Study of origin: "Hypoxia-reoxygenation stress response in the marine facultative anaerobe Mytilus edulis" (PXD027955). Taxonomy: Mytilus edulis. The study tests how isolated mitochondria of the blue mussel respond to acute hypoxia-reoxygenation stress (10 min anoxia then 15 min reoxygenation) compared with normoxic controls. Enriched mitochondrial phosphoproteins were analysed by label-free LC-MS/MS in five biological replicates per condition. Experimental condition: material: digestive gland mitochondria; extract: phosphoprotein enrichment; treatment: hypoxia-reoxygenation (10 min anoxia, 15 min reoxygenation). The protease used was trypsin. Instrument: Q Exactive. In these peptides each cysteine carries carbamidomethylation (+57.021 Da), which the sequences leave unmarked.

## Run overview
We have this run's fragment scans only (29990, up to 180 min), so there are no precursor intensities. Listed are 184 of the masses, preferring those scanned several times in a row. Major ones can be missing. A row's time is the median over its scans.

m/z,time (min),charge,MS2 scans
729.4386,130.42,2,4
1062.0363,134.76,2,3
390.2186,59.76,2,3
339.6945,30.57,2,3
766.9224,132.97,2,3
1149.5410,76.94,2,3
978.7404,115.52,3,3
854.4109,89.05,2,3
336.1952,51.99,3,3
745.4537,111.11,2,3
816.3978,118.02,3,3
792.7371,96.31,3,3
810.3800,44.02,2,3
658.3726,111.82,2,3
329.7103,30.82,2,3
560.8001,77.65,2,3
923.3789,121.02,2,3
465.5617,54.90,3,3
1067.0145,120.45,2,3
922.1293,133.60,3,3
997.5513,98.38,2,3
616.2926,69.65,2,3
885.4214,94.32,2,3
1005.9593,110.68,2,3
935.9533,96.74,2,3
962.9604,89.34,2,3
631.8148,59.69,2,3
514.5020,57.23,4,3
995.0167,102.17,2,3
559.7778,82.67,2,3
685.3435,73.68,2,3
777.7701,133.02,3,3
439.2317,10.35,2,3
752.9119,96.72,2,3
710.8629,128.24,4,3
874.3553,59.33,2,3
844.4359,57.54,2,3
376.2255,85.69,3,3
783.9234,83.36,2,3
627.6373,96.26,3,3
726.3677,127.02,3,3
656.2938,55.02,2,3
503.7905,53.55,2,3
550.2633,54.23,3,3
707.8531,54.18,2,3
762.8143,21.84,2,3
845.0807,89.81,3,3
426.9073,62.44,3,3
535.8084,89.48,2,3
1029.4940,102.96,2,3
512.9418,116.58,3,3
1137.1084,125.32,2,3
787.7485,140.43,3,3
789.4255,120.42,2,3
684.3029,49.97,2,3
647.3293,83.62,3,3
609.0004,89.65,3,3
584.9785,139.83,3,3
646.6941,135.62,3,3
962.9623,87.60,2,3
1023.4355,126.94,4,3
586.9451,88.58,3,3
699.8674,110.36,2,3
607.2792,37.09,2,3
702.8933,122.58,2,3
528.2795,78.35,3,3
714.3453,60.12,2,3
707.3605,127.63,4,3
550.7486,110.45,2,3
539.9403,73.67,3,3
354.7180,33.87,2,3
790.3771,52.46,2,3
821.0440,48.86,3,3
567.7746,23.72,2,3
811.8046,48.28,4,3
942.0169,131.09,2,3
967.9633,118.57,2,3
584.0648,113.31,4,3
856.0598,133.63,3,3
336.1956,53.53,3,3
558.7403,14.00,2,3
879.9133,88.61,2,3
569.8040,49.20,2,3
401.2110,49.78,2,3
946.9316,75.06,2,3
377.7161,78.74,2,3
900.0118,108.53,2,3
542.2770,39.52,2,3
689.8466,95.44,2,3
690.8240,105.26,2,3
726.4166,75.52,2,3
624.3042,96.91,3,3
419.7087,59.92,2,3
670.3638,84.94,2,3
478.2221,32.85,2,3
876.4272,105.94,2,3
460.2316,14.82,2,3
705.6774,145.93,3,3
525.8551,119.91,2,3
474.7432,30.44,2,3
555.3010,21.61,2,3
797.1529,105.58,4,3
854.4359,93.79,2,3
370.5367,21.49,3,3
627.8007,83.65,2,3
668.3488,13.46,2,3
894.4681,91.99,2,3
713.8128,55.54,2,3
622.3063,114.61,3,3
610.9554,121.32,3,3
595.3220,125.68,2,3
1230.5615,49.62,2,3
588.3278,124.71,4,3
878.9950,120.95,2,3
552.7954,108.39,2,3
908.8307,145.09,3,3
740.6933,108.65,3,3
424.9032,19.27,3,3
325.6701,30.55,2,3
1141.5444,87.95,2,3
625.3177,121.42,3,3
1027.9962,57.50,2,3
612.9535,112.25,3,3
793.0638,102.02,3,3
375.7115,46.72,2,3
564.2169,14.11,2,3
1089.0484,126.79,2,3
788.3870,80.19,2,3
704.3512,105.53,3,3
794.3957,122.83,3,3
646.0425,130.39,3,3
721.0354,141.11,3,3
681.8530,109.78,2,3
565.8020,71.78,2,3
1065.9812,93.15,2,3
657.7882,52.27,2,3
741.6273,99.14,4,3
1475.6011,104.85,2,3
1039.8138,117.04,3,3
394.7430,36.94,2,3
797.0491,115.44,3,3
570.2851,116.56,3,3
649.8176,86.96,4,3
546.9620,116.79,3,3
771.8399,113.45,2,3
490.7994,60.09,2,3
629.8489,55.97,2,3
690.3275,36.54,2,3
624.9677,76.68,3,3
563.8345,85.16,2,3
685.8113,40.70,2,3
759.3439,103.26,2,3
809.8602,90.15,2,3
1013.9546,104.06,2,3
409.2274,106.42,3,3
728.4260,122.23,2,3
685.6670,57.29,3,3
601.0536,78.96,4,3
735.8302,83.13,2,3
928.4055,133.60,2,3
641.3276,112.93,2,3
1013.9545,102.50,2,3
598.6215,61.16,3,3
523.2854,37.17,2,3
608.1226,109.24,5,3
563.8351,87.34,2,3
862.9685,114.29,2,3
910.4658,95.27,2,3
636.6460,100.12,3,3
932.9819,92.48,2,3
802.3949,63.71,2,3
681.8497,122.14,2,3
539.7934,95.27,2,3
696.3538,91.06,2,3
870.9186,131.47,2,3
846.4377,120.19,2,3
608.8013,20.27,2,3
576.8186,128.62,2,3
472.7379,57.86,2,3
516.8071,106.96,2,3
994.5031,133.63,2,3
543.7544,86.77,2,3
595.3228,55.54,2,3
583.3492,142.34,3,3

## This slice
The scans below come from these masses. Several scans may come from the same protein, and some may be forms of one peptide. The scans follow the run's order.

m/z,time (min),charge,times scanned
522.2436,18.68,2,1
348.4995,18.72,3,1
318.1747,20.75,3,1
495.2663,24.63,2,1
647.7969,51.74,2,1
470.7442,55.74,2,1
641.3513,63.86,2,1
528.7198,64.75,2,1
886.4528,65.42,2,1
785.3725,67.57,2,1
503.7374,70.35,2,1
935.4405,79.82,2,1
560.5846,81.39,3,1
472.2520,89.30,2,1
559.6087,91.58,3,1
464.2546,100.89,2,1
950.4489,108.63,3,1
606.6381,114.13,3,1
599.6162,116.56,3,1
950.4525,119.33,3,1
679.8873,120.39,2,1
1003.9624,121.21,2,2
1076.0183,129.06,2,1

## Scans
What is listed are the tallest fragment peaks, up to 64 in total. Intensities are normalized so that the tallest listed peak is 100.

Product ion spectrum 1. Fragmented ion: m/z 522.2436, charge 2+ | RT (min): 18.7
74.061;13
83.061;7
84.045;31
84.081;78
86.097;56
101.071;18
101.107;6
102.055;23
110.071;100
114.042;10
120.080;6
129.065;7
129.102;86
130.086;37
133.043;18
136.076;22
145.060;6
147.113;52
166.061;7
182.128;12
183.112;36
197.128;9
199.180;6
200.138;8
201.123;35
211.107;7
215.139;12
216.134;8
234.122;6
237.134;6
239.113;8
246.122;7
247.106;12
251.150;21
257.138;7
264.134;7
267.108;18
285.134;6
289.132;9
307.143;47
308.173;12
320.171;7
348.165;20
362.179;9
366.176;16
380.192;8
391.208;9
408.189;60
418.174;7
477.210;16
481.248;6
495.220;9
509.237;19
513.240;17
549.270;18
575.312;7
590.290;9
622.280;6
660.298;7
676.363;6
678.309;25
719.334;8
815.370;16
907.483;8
Matched peaks:
y1: 147.113
y2: 307.143
y4: 549.270
y5: 678.309
y6: 815.370
y6++: 408.189
b3: 366.176
b4: 495.220
y1-H2O: 129.102
y1-NH3: 130.086
y2-H2O: 289.132
y3-H2O: 418.174
y5-H2O: 660.298
b2-H2O: 211.107
b3-H2O: 348.165
b4-H2O: 477.210
b5-H2O: 590.290
b6-H2O: 719.334
a1: 102.055
a2: 201.123
p-H2O++: 513.240
int(VH): 237.134
int(HE-CO): 239.113
int(HE): 267.108
int(HEL-H2O): 362.179
int(HEL): 380.192
int(HELE): 509.237
immonium E-H2O: 84.045
immonium K-NH3: 84.081
immonium L/I: 86.097
immonium K: 101.107
immonium H: 110.071
immonium C(cam): 133.043
Top hit: EVHELECK - 99%
Source protein: NAP1L1 (MEDL_5331, A0A8S3Q040)

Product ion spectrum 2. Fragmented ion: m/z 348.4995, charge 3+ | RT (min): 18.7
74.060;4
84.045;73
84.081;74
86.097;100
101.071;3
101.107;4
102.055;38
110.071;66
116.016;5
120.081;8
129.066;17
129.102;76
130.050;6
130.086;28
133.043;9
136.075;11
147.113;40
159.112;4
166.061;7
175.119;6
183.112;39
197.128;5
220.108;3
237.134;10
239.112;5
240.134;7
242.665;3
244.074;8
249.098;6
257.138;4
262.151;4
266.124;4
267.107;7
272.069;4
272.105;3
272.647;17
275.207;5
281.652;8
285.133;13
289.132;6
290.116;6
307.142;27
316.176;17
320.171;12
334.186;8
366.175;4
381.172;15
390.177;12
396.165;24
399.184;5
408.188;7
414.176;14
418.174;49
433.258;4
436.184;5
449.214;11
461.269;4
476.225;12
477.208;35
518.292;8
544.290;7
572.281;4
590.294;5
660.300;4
Same neutral mass as scan 1, in a different charge state and at about the same time. Shared peaks include scan 1's b3, y1, y2 and y6++.
Matched peaks:
y1: 147.113
y1++: 74.060
y2: 307.142
y3: 436.184
y6++: 408.188
b3: 366.175
y1-H2O: 129.102
y1-NH3: 130.086
y2-H2O: 289.132
y2-NH3: 290.116
y3-H2O: 418.174
y5-H2O: 660.300
y6-H2O++: 399.184
y7-NH3++: 449.214
b4-H2O: 477.208
b5-H2O: 590.294
a1: 102.055
int(VH): 237.134
int(HE-CO): 239.112
int(HE-H2O): 249.098
int(HE): 267.107
immonium E-H2O: 84.045
immonium K-NH3: 84.081
immonium L/I: 86.097
immonium K: 101.107
immonium H: 110.071
immonium C(cam): 133.043
Top hit: EVHELECK - 99%
Source protein: NAP1L1 (MEDL_5331, A0A8S3Q040)

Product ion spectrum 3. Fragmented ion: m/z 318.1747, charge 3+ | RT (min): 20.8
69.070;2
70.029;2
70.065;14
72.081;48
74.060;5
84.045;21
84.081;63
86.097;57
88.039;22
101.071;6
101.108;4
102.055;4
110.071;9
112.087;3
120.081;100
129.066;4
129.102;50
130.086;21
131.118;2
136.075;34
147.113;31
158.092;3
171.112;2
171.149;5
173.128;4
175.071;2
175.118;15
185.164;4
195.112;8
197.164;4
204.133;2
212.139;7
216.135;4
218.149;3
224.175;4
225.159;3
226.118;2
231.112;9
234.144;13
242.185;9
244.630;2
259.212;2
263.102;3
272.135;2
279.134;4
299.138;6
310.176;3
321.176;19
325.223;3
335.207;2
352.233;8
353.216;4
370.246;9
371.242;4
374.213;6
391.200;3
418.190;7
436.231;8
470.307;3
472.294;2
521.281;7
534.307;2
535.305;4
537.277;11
Matched peaks:
y1: 147.113
y1++: 74.060
y2: 234.144
y3: 321.176
b2: 242.185
b3: 370.246
y1-H2O: 129.102
y1-NH3: 130.086
y2-H2O: 216.135
y4-H2O: 418.190
b2-H2O: 224.175
b2-NH3: 225.159
b3-H2O: 352.233
b3-NH3: 353.216
a1: 101.108
int(SS): 175.071
int(FD): 263.102
immonium Q-NH3: 84.045
immonium K-NH3: 84.081
immonium L/I: 86.097
immonium D: 88.039
immonium Q: 101.071
immonium F: 120.081
Top hit: KLQFDSSK - 99%
Source protein: NAP1L1 (MEDL_5331, A0A8S3Q040)

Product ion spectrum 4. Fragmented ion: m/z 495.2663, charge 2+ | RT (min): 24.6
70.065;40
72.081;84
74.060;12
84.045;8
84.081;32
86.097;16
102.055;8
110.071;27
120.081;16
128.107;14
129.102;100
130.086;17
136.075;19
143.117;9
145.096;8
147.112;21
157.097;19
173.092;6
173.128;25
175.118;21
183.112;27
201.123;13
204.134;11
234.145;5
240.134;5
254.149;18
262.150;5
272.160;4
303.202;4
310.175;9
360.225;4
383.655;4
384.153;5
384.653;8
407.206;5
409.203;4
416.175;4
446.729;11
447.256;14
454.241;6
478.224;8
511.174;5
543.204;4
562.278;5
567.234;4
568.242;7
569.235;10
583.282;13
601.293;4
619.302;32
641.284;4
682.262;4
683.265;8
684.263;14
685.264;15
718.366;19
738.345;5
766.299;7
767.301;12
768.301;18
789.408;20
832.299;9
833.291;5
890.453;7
Matched peaks:
y1: 147.112
y2: 204.134
y3: 303.202
y4: 360.225
y5: 447.256
y6: 562.278
y7: 619.302
y8: 718.366
y9: 789.408
y10: 890.453
b2: 201.123
b3: 272.160
y1-H2O: 129.102
y1-NH3: 130.086
y7-H2O: 601.293
b2-H2O: 183.112
b3-H2O: 254.149
a2: 173.128
immonium V: 72.081
immonium T: 74.060
immonium K-NH3: 84.081
Top hit: VTAVGDSGVGK - 99%
Source protein: RHOQ (MEDL_19555, A0A8S3R7G5)

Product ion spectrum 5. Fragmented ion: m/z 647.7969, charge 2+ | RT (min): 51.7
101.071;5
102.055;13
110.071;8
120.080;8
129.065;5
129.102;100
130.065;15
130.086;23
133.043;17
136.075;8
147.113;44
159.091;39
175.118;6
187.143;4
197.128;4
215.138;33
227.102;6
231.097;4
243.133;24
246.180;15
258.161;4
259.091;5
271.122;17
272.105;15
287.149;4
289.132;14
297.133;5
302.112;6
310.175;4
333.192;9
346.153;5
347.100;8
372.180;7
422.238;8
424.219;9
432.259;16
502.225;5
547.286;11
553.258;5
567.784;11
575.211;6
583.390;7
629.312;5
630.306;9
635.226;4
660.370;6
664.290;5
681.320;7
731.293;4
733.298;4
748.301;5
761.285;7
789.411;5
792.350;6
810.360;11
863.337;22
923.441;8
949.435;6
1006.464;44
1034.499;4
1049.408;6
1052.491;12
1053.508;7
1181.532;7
Matched peaks:
y1: 147.113
y2: 246.180
y3: 432.259
y4: 547.286
y5: 660.370
y6: 789.411
y7: 949.435
y8: 1006.464
y9++: 567.784
b2: 289.132
b3: 346.153
b5: 635.226
b7: 863.337
b8: 1049.408
y1-H2O: 129.102
y1-NH3: 130.086
b2-H2O: 271.122
b2-NH3: 272.105
a1: 133.043
int(EI-CO): 215.138
int(EI): 243.133
int(DW): 302.112
int(GCE): 347.100
immonium E: 102.055
immonium W: 159.091
Top hit: CKGCEIDWVK - 99%
Source protein: NAP1L1 (MEDL_5331, A0A8S3Q040)

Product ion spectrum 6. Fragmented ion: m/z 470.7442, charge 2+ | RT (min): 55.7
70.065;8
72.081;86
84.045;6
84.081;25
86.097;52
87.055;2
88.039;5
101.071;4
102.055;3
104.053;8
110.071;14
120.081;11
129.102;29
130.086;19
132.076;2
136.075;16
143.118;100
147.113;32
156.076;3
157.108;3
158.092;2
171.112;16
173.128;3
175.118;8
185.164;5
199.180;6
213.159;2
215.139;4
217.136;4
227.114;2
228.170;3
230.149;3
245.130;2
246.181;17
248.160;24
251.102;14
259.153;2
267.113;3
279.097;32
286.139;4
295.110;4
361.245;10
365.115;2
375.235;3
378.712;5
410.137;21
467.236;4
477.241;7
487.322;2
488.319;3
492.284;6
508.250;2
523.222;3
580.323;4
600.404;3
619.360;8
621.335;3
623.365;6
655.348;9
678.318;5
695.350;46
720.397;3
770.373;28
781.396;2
Matched peaks:
y1: 147.113
y2: 248.160
y3: 361.245
y4: 492.284
y5: 655.348
y6: 770.373
b2: 171.112
b3: 286.139
y1-H2O: 129.102
y1-NH3: 130.086
y2-H2O: 230.149
a2: 143.118
int(IT): 215.139
int(MI-CO): 217.136
int(MI): 245.130
int(DY-CO): 251.102
int(YM-CO): 267.113
int(DY): 279.097
int(YM): 295.110
int(DYM): 410.137
int(DYMI): 523.222
immonium V: 72.081
immonium K-NH3: 84.081
immonium L/I: 86.097
immonium D: 88.039
immonium M: 104.053
immonium Y: 136.075
Top hit: AVDYMITK - 99%
Source protein: ATP-dependent 6-phosphofructokinase (MEDL_38709, A0A8S3T2K9)

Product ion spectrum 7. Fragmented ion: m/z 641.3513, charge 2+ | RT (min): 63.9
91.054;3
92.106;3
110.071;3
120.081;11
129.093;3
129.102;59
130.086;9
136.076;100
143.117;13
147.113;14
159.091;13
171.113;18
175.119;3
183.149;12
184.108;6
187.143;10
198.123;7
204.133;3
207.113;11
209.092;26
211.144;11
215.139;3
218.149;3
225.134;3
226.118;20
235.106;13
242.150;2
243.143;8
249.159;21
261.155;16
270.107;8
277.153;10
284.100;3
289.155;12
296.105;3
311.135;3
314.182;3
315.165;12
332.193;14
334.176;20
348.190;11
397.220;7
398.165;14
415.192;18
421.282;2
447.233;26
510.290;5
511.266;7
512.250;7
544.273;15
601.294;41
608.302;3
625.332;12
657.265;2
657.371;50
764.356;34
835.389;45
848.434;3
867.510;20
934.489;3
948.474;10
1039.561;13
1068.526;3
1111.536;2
Matched peaks:
y1: 147.113
y2: 261.155
y3: 447.233
y5: 657.371
y7: 867.510
y9: 1039.561
b2: 243.143
b4: 415.192
b5: 512.250
b6: 625.332
y1-H2O: 129.102
y1-NH3: 130.086
b2-H2O: 225.134
b2-NH3: 226.118
b4-NH3: 398.165
b6-NH3: 608.302
int(GDP): 270.107
int(PIW): 397.220
int(PIPI): 421.282
int(PIWN): 511.266
immonium W: 159.091
Top hit: NKGDPIPIWNK - 99%
Source protein: Uncharacterized protein (MEDL_55663, A0A8S3UJC4)
Probable co-eluting peptide: VAYIAYGPDQGK, charge 2, m/z 641.33; its peaks: b2 171.113, y2 204.133, y3 332.193, b3 334.176, y5 544.273, y6 601.294, y7 764.356, y8 835.389, y9 948.474, y10 1111.536

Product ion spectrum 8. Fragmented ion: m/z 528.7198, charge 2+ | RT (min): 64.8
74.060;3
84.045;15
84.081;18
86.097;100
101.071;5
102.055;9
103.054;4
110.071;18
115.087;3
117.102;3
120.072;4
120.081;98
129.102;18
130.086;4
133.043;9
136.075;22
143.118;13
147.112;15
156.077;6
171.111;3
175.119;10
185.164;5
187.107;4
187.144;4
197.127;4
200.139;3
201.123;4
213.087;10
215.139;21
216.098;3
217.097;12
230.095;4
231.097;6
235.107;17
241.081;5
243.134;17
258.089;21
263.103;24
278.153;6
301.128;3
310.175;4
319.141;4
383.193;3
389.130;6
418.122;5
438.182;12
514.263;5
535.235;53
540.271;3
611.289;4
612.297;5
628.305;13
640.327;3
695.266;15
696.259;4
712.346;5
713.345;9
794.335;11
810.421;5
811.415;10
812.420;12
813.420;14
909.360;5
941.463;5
Matched peaks:
y1: 147.112
y2: 278.153
y3: 438.182
y4: 535.235
y5: 695.266
y6: 794.335
y7: 909.360
b2: 263.103
y1-H2O: 129.102
y1-NH3: 130.086
a2: 235.107
int(PCM): 389.130
int(CPC): 418.122
immonium K-NH3: 84.081
immonium F: 120.081
immonium C(cam): 133.043
Top hit: FDVCPCMK - 99%
Source protein: Uncharacterized protein (MEDL_55663, A0A8S3UJC4)

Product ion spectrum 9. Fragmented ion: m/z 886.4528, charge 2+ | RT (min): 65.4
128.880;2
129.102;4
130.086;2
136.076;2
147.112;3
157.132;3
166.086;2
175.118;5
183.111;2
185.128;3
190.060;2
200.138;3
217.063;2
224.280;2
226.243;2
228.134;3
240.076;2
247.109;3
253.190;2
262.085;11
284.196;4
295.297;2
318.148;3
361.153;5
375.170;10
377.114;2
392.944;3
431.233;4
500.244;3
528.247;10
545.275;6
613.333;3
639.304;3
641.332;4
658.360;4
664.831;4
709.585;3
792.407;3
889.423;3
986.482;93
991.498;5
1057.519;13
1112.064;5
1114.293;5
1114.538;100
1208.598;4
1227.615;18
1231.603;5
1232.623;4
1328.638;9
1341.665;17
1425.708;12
Matched peaks:
y1: 175.118
y9: 889.423
y10: 986.482
y11: 1057.519
y13: 1227.615
y14: 1341.665
b2: 185.128
b3: 284.196
b4: 431.233
b5: 545.275
b6: 658.360
b11: 1114.538
b5-NH3: 528.247
b6-NH3: 641.332
a2: 157.132
int(NI-CO): 200.138
int(NI): 228.134
int(VM(+15.99)): 247.109
int(M(+15.99)N): 262.085
int(AVM(+15.99)): 318.148
int(VM(+15.99)N): 361.153
int(M(+15.99)NI): 375.170
Top hit: LAVM(+15.99)NIGAPACGANAAVR - 99%
Source protein: ATP-dependent 6-phosphofructokinase (MEDL_38709, A0A8S3T2K9)

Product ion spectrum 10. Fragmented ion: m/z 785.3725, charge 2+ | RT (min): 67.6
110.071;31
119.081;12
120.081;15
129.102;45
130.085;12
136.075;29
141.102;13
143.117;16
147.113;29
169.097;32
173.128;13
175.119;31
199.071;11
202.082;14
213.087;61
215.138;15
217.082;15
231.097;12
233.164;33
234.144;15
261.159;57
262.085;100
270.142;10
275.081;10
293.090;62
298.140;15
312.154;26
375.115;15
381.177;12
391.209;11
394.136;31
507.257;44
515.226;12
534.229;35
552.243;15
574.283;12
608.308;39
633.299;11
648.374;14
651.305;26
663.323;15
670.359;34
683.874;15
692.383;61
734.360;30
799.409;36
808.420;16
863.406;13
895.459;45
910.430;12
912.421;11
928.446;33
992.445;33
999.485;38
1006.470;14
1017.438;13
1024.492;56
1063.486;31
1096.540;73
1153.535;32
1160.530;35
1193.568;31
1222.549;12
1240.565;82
Matched peaks:
y1: 147.113
y2: 234.144
y4: 507.257
y5: 608.308
y7: 808.420
y8: 895.459
y9: 1024.492
y10: 1153.535
y11: 1240.565
b2: 231.097
b10: 1063.486
y1-H2O: 129.102
y1-NH3: 130.085
y9-H2O: 1006.470
y11-H2O: 1222.549
b2-H2O: 213.087
b3-H2O: 312.154
Top hit: ETVSEESSLTCLSK - 99%
Source protein: EEF2 (MEDL_37156, A0A8S3SSX2)

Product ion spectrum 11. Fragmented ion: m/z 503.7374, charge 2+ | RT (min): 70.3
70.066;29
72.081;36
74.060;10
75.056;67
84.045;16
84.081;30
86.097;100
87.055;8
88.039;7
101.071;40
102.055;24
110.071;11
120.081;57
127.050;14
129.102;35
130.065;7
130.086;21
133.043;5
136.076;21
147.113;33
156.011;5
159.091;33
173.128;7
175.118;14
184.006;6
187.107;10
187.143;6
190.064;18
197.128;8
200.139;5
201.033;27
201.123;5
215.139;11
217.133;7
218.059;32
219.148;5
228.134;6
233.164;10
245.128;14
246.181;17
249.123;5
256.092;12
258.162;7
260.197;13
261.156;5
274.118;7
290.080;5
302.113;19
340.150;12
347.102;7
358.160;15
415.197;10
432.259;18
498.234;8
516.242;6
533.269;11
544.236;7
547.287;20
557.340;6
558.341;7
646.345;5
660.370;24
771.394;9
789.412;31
Relative to scan 5, this peptide measures about 288.12 Da lighter. Shared peaks include scan 5's y1, y2, y3, y4, y5 and y6. Shifted by that mass: scan 5's b5 to 347.102 (b3 here).
Matched peaks:
y1: 147.113
y2: 246.181
y3: 432.259
y4: 547.287
y5: 660.370
y6: 789.412
b2: 218.059
b3: 347.102
y1-H2O: 129.102
y1-NH3: 130.086
y6-H2O: 771.394
a2: 190.064
int(EID-H2O): 340.150
int(EID): 358.160
int(IDW): 415.197
int(EIDW): 544.236
immonium V: 72.081
immonium E-H2O: 84.045
immonium K-NH3: 84.081
immonium L/I: 86.097
immonium D: 88.039
immonium E: 102.055
immonium C(cam): 133.043
immonium W: 159.091
Top hit: GCEIDWVK - 99%
Source protein: NAP1L1 (MEDL_5331, A0A8S3Q040)

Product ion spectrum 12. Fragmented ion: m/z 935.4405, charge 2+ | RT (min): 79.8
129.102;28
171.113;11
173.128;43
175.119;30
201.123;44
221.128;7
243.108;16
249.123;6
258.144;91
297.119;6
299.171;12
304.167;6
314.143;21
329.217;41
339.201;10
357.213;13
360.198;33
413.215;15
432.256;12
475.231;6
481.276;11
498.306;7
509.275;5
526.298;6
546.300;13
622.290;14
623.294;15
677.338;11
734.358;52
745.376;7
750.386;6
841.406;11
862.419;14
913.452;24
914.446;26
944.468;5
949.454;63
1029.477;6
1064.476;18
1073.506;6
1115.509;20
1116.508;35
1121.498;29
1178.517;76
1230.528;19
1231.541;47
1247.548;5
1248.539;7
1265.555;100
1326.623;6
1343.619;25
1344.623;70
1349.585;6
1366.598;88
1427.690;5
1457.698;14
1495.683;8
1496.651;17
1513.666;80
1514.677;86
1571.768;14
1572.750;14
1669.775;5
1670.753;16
Matched peaks:
y1: 175.119
y4: 432.256
y5: 546.300
y6: 677.338
y7: 734.358
y8: 862.419
y9: 949.454
y9++: 475.231
y10: 1064.476
y11: 1121.498
y12: 1178.517
y13: 1265.555
y14: 1366.598
y15: 1513.666
b2: 201.123
b3: 258.144
b4: 357.213
y13-H2O: 1247.548
y14-NH3: 1349.585
y15-NH3: 1496.651
b4-H2O: 339.201
a2: 173.128
a4: 329.217
int(LG): 171.113
int(FT-CO): 221.128
int(FT): 249.123
int(GVF): 304.167
y15 M+1: 1514.677
Top hit: SLGVFTSGGDSQGMNSAVR - 99%
Source protein: a variant or close relative of ATP-dependent 6-phosphofructokinase (MEDL_38709, A0A8S3T2K9)

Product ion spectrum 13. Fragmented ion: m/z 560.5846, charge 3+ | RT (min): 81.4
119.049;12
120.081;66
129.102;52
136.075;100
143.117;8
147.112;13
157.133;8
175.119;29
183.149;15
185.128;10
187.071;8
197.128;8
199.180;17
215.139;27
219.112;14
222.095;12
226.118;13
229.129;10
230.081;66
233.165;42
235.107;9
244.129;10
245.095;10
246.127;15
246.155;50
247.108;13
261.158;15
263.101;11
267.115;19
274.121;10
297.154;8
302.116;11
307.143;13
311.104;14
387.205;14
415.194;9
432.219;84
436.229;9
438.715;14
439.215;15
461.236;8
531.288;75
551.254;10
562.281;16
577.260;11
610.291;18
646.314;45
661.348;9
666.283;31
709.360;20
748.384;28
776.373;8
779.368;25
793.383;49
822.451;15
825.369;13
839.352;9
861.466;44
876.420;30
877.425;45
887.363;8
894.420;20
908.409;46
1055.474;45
Matched peaks:
y1: 175.119
y2: 246.155
y4: 432.219
y5: 531.288
y6: 646.314
y7: 793.383
y8: 908.409
y9: 1055.474
b2: 311.104
b7: 887.363
y2-NH3: 229.129
y4-NH3: 415.194
b2-CH4SO: 247.108
int(AD): 187.071
int(FD-CO): 235.107
int(DK): 244.129
int(FD): 263.101
immonium F: 120.081
immonium Y: 136.075
Top hit: YM(+15.99)ADKFDFDVGEAR - 99%
Source protein: EEF2 (MEDL_37156, A0A8S3SSX2)
Probable co-eluting peptide: FILSVTGEAGK, charge 2, m/z 561.32; its peaks: y1 147.112, b2 261.158, y5 461.236, y6 562.281, y7 661.348, y8 748.384, y9 861.466

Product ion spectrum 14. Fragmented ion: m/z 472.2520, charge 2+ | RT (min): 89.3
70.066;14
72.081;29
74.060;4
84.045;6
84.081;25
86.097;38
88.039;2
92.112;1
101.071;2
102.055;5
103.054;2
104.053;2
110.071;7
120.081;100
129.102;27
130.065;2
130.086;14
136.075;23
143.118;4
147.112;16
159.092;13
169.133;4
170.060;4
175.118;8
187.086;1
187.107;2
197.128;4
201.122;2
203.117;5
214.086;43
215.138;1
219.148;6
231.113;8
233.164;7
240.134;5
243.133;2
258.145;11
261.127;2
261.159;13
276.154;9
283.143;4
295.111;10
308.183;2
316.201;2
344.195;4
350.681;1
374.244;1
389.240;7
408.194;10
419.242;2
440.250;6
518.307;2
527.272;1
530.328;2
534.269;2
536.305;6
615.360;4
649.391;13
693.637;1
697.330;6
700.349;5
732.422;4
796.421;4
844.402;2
Matched peaks:
y1: 147.112
y2: 276.154
y3: 389.240
y4: 536.305
y5: 649.391
y6: 796.421
b2: 295.111
b3: 408.194
y1-H2O: 129.102
y1-NH3: 130.086
y2-H2O: 258.145
y6-CH4SO: 732.422
b2-CH4SO: 231.113
b3-CH4SO: 344.195
p-CH4SO++: 440.250
int(IE-CO): 215.138
int(LF-CO): 233.164
int(IE): 243.133
int(M(+15.99)L): 261.127
int(LF): 261.159
int(LFI): 374.244
immonium E-H2O: 84.045
immonium K-NH3: 84.081
immonium L/I: 86.097
immonium E: 102.055
immonium M: 104.053
immonium F: 120.081
Top hit: FM(+15.99)LFIEK - 99%
Source protein: HPGDS (MEDL_51915, A0A8S3UA15)

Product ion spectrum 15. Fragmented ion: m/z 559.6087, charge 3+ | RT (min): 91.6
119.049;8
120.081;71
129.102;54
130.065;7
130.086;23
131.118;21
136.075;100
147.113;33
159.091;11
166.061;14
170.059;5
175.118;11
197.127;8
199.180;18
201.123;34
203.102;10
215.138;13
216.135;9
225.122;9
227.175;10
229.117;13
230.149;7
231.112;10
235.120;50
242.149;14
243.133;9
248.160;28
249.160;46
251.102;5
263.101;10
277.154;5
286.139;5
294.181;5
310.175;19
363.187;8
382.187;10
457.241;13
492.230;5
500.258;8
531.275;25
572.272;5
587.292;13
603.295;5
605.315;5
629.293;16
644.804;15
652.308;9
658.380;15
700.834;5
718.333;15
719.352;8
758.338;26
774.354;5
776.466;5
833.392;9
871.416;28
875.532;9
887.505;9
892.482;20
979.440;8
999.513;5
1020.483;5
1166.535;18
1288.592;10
Matched peaks:
y1: 147.113
y2: 310.175
y3: 457.241
y4: 572.272
y5: 629.293
y6: 758.338
y7: 871.416
y8: 999.513
y8++: 500.258
y10++: 587.292
y11: 1288.592
y11++: 644.804
y12++: 718.333
b2: 242.149
y1-H2O: 129.102
y1-NH3: 130.086
b2-NH3: 225.122
int(IE-CO): 215.138
int(SK): 216.135
int(IE): 243.133
int(FD): 263.101
immonium F: 120.081
immonium Y: 136.075
Top hit: LQFDSSKIEGDFYK - 99%
Source protein: NAP1L1 (MEDL_5331, A0A8S3Q040)

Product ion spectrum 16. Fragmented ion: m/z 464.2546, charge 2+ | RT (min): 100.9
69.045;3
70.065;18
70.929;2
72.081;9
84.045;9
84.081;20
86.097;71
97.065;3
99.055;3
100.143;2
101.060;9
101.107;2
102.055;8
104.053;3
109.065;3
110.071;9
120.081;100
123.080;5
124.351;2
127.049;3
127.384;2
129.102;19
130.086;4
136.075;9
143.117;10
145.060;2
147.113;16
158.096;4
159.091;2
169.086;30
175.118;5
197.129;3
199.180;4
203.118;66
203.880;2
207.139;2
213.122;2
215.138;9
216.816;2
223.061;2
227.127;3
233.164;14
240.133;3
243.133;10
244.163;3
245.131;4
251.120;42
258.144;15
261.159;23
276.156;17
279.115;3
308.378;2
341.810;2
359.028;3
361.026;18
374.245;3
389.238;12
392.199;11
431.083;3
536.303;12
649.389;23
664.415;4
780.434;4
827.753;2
Compared with scan 14, the neutral mass is about 15.99 Da lighter. Shared peaks include scan 14's y1, y2, y3, y4 and y5. Shifted by that mass: scan 14's b2 to 279.115, b3 to 392.199, y6 to 780.434.
Matched peaks:
y1: 147.113
y2: 276.156
y3: 389.238
y4: 536.303
y5: 649.389
y6: 780.434
b2: 279.115
b3: 392.199
y1-H2O: 129.102
y1-NH3: 130.086
y2-H2O: 258.144
a2: 251.120
int(IE-CO): 215.138
int(LF-CO): 233.164
int(IE): 243.133
int(ML): 245.131
int(LF): 261.159
int(LFI): 374.245
immonium E-H2O: 84.045
immonium K-NH3: 84.081
immonium L/I: 86.097
immonium K: 101.107
immonium E: 102.055
immonium M: 104.053
immonium F: 120.081
Top hit: FMLFIEK - 99%
Source protein: HPGDS (MEDL_51915, A0A8S3UA15)

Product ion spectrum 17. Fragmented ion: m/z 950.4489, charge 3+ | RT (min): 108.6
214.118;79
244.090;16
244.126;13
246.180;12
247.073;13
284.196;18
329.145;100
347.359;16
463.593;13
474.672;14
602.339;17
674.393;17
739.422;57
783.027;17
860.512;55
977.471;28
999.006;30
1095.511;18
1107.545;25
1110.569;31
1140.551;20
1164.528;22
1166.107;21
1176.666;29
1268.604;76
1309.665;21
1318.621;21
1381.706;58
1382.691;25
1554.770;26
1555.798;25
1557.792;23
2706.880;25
Matched peaks:
y2: 246.180
y5: 602.339
y10: 1176.666
y13: 1557.792
y18++: 1095.511
y22++: 1318.621
b2: 214.118
b3: 329.145
Top hit: NVDMLSEM(+15.99)IQDHDEPILNHLQDVK - 70%; else NVDM(+15.99)LSEMIQDHDEPILNHLQDVK - 20%
The site of the modification is ambiguous.
Source protein: NAP1L1 (MEDL_5331, A0A8S3Q040)

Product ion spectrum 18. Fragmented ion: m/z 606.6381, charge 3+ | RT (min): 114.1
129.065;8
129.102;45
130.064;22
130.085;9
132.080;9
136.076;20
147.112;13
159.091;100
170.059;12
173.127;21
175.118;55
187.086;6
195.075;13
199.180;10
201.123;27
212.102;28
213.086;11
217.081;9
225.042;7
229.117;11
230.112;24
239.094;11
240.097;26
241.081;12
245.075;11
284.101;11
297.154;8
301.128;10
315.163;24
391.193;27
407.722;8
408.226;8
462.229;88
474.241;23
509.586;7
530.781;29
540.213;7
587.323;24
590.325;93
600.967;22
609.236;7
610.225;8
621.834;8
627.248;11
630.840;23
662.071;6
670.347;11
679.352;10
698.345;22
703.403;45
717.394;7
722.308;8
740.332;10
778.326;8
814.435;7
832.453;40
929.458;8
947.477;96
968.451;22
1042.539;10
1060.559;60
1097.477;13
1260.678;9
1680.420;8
Matched peaks:
y1: 175.118
y3: 391.193
y4: 462.229
y5: 590.325
y6: 703.403
y7: 832.453
y8: 947.477
y8++: 474.241
y9: 1060.559
y9++: 530.781
y10++: 587.323
y11: 1260.678
y11++: 630.840
y7-H2O: 814.435
y7-H2O++: 407.722
y8-H2O: 929.458
y9-H2O: 1042.539
y11-H2O++: 621.834
y12-NH3++: 679.352
b2-H2O: 240.097
b2-NH3: 241.081
b4-H2O: 540.213
b5-H2O: 627.248
b6-H2O: 740.332
b8-H2O: 968.451
b9-H2O: 1097.477
a2: 230.112
p-NH3+++: 600.967
int(SL-CO): 173.127
int(SL): 201.123
int(TD): 217.081
int(LD): 229.117
int(DE): 245.075
int(NSL-H2O): 297.154
int(WN): 301.128
int(NSL): 315.163
immonium W: 159.091
y7-H2O++ M+1: 408.226
Top hit: QEWNSLLDELKATDR - 99%
Source protein: ATP-dependent 6-phosphofructokinase (MEDL_38709, A0A8S3T2K9)

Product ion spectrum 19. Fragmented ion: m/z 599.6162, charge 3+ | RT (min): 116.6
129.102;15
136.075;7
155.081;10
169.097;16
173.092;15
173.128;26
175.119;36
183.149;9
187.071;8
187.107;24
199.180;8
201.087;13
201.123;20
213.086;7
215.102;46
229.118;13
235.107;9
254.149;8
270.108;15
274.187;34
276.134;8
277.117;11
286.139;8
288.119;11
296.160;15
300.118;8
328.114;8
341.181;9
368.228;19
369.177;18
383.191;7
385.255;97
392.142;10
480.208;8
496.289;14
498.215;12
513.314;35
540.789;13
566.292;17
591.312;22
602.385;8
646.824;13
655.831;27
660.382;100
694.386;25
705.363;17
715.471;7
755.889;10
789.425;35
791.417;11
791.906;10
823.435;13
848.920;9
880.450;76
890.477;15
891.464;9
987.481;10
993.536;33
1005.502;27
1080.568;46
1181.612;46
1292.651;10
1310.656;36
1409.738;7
Matched peaks:
y1: 175.119
y3: 385.255
y4: 513.314
y5: 660.382
y6: 789.425
y7: 890.477
y8: 1005.502
b2: 201.087
y3-NH3: 368.228
y4-NH3: 496.289
y8-H2O: 987.481
b3-H2O: 296.160
b4-H2O: 383.191
b5-H2O: 498.215
a2: 173.092
int(DFE): 392.142
Top hit: EALSDFEDTEFQPLR - 99%
Source protein: Uncharacterized protein (MEDL_55663, A0A8S3UJC4)
Probable co-eluting peptide: VDATVETSLGEKYEVR, charge 3, m/z 599.31; its peaks: b2 215.102, y2 274.187, b3 286.139, y4 566.292, y5 694.386, y6 823.435, y7 880.450, y8 993.536, y9 1080.568, y10 1181.612, y11 1310.656

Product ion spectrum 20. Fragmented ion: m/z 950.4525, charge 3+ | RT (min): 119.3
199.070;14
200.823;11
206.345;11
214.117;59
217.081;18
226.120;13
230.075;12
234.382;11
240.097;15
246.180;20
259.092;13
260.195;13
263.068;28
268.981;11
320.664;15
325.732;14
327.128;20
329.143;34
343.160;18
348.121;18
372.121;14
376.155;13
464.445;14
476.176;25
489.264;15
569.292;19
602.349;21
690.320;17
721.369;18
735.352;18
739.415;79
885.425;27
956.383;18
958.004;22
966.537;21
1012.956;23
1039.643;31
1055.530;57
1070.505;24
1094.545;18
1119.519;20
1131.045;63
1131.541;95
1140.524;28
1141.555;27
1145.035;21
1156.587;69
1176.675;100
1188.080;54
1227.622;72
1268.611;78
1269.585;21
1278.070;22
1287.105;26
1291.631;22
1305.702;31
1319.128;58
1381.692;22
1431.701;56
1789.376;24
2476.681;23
Matched peaks:
y2: 246.180
y4: 489.264
y5: 602.349
y6: 739.415
y8: 966.537
y10: 1176.675
y11: 1305.702
y19++: 1131.045
b2: 214.117
b3: 329.143
b4: 476.176
int(QDV): 343.160
int(SEM): 348.121
int(DM(+15.99)L): 376.155
y19++ M+1: 1131.541
Top hit: NVDM(+15.99)LSEMIQDHDEPILNHLQDVK - 90%
Source protein: NAP1L1 (MEDL_5331, A0A8S3Q040)

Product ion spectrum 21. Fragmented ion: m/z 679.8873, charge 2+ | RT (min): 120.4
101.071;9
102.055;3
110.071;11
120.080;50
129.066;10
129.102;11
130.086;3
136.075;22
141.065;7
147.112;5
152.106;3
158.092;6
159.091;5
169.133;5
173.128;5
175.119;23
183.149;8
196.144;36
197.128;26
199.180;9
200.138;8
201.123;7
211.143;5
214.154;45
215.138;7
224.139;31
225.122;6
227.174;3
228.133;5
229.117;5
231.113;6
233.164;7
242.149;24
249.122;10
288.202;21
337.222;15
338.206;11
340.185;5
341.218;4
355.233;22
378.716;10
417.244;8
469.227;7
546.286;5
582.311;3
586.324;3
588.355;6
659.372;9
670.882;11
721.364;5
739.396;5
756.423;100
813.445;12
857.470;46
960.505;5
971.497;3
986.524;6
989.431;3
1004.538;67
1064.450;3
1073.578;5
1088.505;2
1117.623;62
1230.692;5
Matched peaks:
y1: 175.119
y2: 288.202
y3: 417.244
y4: 546.286
y5: 659.372
y6: 756.423
y6++: 378.716
y7: 857.470
y8: 1004.538
y9: 1117.623
b2: 242.149
b3: 355.233
y1-NH3: 158.092
y6-NH3: 739.396
y8-H2O: 986.524
b2-H2O: 224.139
b2-NH3: 225.122
b3-H2O: 337.222
b3-NH3: 338.206
b5-NH3: 586.324
a1: 101.071
a2: 214.154
p-H2O++: 670.882
int(PL-CO): 183.149
int(LL-CO): 199.180
int(PL): 211.143
int(LL): 227.174
int(FT-H2O): 231.113
int(FT): 249.122
int(PLE): 340.185
int(PLEE): 469.227
int(PLEEL): 582.311
immonium E: 102.055
immonium F: 120.080
Top hit: QLLFTPLEELR - 99%
Source protein: ATP-dependent 6-phosphofructokinase (MEDL_38709, A0A8S3T2K9)

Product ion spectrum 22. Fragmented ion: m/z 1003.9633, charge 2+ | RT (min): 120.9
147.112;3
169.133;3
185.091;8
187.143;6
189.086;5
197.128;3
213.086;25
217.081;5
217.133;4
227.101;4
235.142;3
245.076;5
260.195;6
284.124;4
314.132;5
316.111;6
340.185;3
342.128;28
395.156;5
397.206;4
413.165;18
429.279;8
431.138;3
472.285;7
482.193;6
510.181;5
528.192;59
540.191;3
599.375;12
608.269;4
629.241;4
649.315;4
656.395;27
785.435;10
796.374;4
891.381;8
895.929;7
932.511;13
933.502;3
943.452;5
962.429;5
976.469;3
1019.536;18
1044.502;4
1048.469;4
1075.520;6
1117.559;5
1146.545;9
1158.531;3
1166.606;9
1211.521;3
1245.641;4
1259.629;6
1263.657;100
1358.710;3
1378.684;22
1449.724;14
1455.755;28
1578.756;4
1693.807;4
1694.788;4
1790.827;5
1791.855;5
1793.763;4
Matched peaks:
y1: 147.112
y2: 260.195
y5: 599.375
y6: 656.395
y7: 785.435
y8: 932.511
y9: 1019.536
y10: 1166.606
y11: 1263.657
y12: 1378.684
y13: 1449.724
y14: 1578.756
y15: 1693.807
y16: 1790.827
y16++: 895.929
b2: 217.081
b3: 314.132
b6: 629.241
y11-H2O: 1245.641
b5-H2O: 540.191
a2: 189.086
int(PD-CO): 185.091
int(PD): 213.086
int(EP): 227.101
int(DE): 245.076
int(ADP): 284.124
int(DEA): 316.111
int(PEI): 340.185
int(EPD): 342.128
int(GPEI): 397.206
int(PDEA): 413.165
int(DEAD): 431.138
int(PDEAD): 528.192
int(PFSFE): 608.269
Top hit: SEPDEADPFSFEGPEIIK - 99%
Source protein: NAP1L1 (MEDL_5331, A0A8S3Q040)

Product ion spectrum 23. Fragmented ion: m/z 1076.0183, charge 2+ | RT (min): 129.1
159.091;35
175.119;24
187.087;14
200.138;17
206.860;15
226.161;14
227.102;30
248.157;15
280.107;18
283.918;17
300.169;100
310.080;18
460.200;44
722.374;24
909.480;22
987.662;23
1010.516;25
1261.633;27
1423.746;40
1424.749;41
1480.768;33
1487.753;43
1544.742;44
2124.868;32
Matched peaks:
y2: 248.157
y6: 722.374
y12: 1261.633
y14: 1487.753
y15: 1544.742
b2: 300.169
b3: 460.200
int(PE): 227.102
immonium W: 159.091
Top hit: IWCFGPEGTGPNLLM(+15.99)DVTK - 90%
Source protein: EEF2 (MEDL_37156, A0A8S3SSX2)

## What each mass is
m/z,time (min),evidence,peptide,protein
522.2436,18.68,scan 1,EVHELECK,NAP1L1 (A0A8S3Q040)
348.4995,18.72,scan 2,EVHELECK,NAP1L1 (A0A8S3Q040)
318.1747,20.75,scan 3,KLQFDSSK,NAP1L1 (A0A8S3Q040)
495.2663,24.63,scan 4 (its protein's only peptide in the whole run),VTAVGDSGVGK,RHOQ (A0A8S3R7G5) (rests on one peptide)
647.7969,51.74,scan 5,CKGCEIDWVK,NAP1L1 (A0A8S3Q040)
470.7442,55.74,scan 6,AVDYMITK,ATP-dependent 6-phosphofructokinase (A0A8S3T2K9)
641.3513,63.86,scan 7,NKGDPIPIWNK,Uncharacterized protein (A0A8S3UJC4)
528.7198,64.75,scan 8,FDVCPCMK,Uncharacterized protein (A0A8S3UJC4)
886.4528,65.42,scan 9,LAVM(+15.99)NIGAPACGANAAVR,ATP-dependent 6-phosphofructokinase (A0A8S3T2K9)
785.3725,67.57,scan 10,ETVSEESSLTCLSK,EEF2 (A0A8S3SSX2)
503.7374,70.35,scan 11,GCEIDWVK,NAP1L1 (A0A8S3Q040)
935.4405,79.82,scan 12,SLGVFTSGGDSQGMNSAVR,a variant or close relative of ATP-dependent 6-phosphofructokinase (A0A8S3T2K9)
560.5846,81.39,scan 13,YM(+15.99)ADKFDFDVGEAR,EEF2 (A0A8S3SSX2)
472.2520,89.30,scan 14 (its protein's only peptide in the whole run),FM(+15.99)LFIEK,HPGDS (A0A8S3UA15) (rests on one peptide)
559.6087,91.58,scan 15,LQFDSSKIEGDFYK,NAP1L1 (A0A8S3Q040)
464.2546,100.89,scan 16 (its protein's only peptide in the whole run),FMLFIEK,HPGDS (A0A8S3UA15) (rests on one peptide)
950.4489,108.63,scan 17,NVDMLSEM(+15.99)IQDHDEPILNHLQDVK (site uncertain),NAP1L1 (A0A8S3Q040)
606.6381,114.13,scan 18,QEWNSLLDELKATDR,ATP-dependent 6-phosphofructokinase (A0A8S3T2K9)
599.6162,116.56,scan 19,EALSDFEDTEFQPLR,Uncharacterized protein (A0A8S3UJC4)
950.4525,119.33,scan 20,NVDM(+15.99)LSEMIQDHDEPILNHLQDVK,NAP1L1 (A0A8S3Q040)
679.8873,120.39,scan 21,QLLFTPLEELR,ATP-dependent 6-phosphofructokinase (A0A8S3T2K9)
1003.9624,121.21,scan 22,SEPDEADPFSFEGPEIIK,NAP1L1 (A0A8S3Q040)
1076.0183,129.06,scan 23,IWCFGPEGTGPNLLM(+15.99)DVTK,EEF2 (A0A8S3SSX2)

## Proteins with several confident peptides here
- Scans 1, 2, 3, 5, 11, 15, 17, 20 and 22: 7 peptides of NAP1L1 (MEDL_5331, A0A8S3Q040). These scans cover residues 84-106, 194-217 and 253-280 of its 406 residues.
- Scans 6, 9, 12, 18 and 21: 5 peptides of ATP-dependent 6-phosphofructokinase (MEDL_38709, A0A8S3T2K9) or of its close relatives.
- Scans 7, 8 and 19: 3 peptides of Uncharacterized protein (MEDL_55663, A0A8S3UJC4). These scans cover residues 44-58, 207-214 and 344-354 of its 461 residues.
- Scans 10, 13 and 23: 3 peptides of EEF2 (MEDL_37156, A0A8S3SSX2). These scans cover residues 280-293, 333-346 and 348-366 of its 520 residues.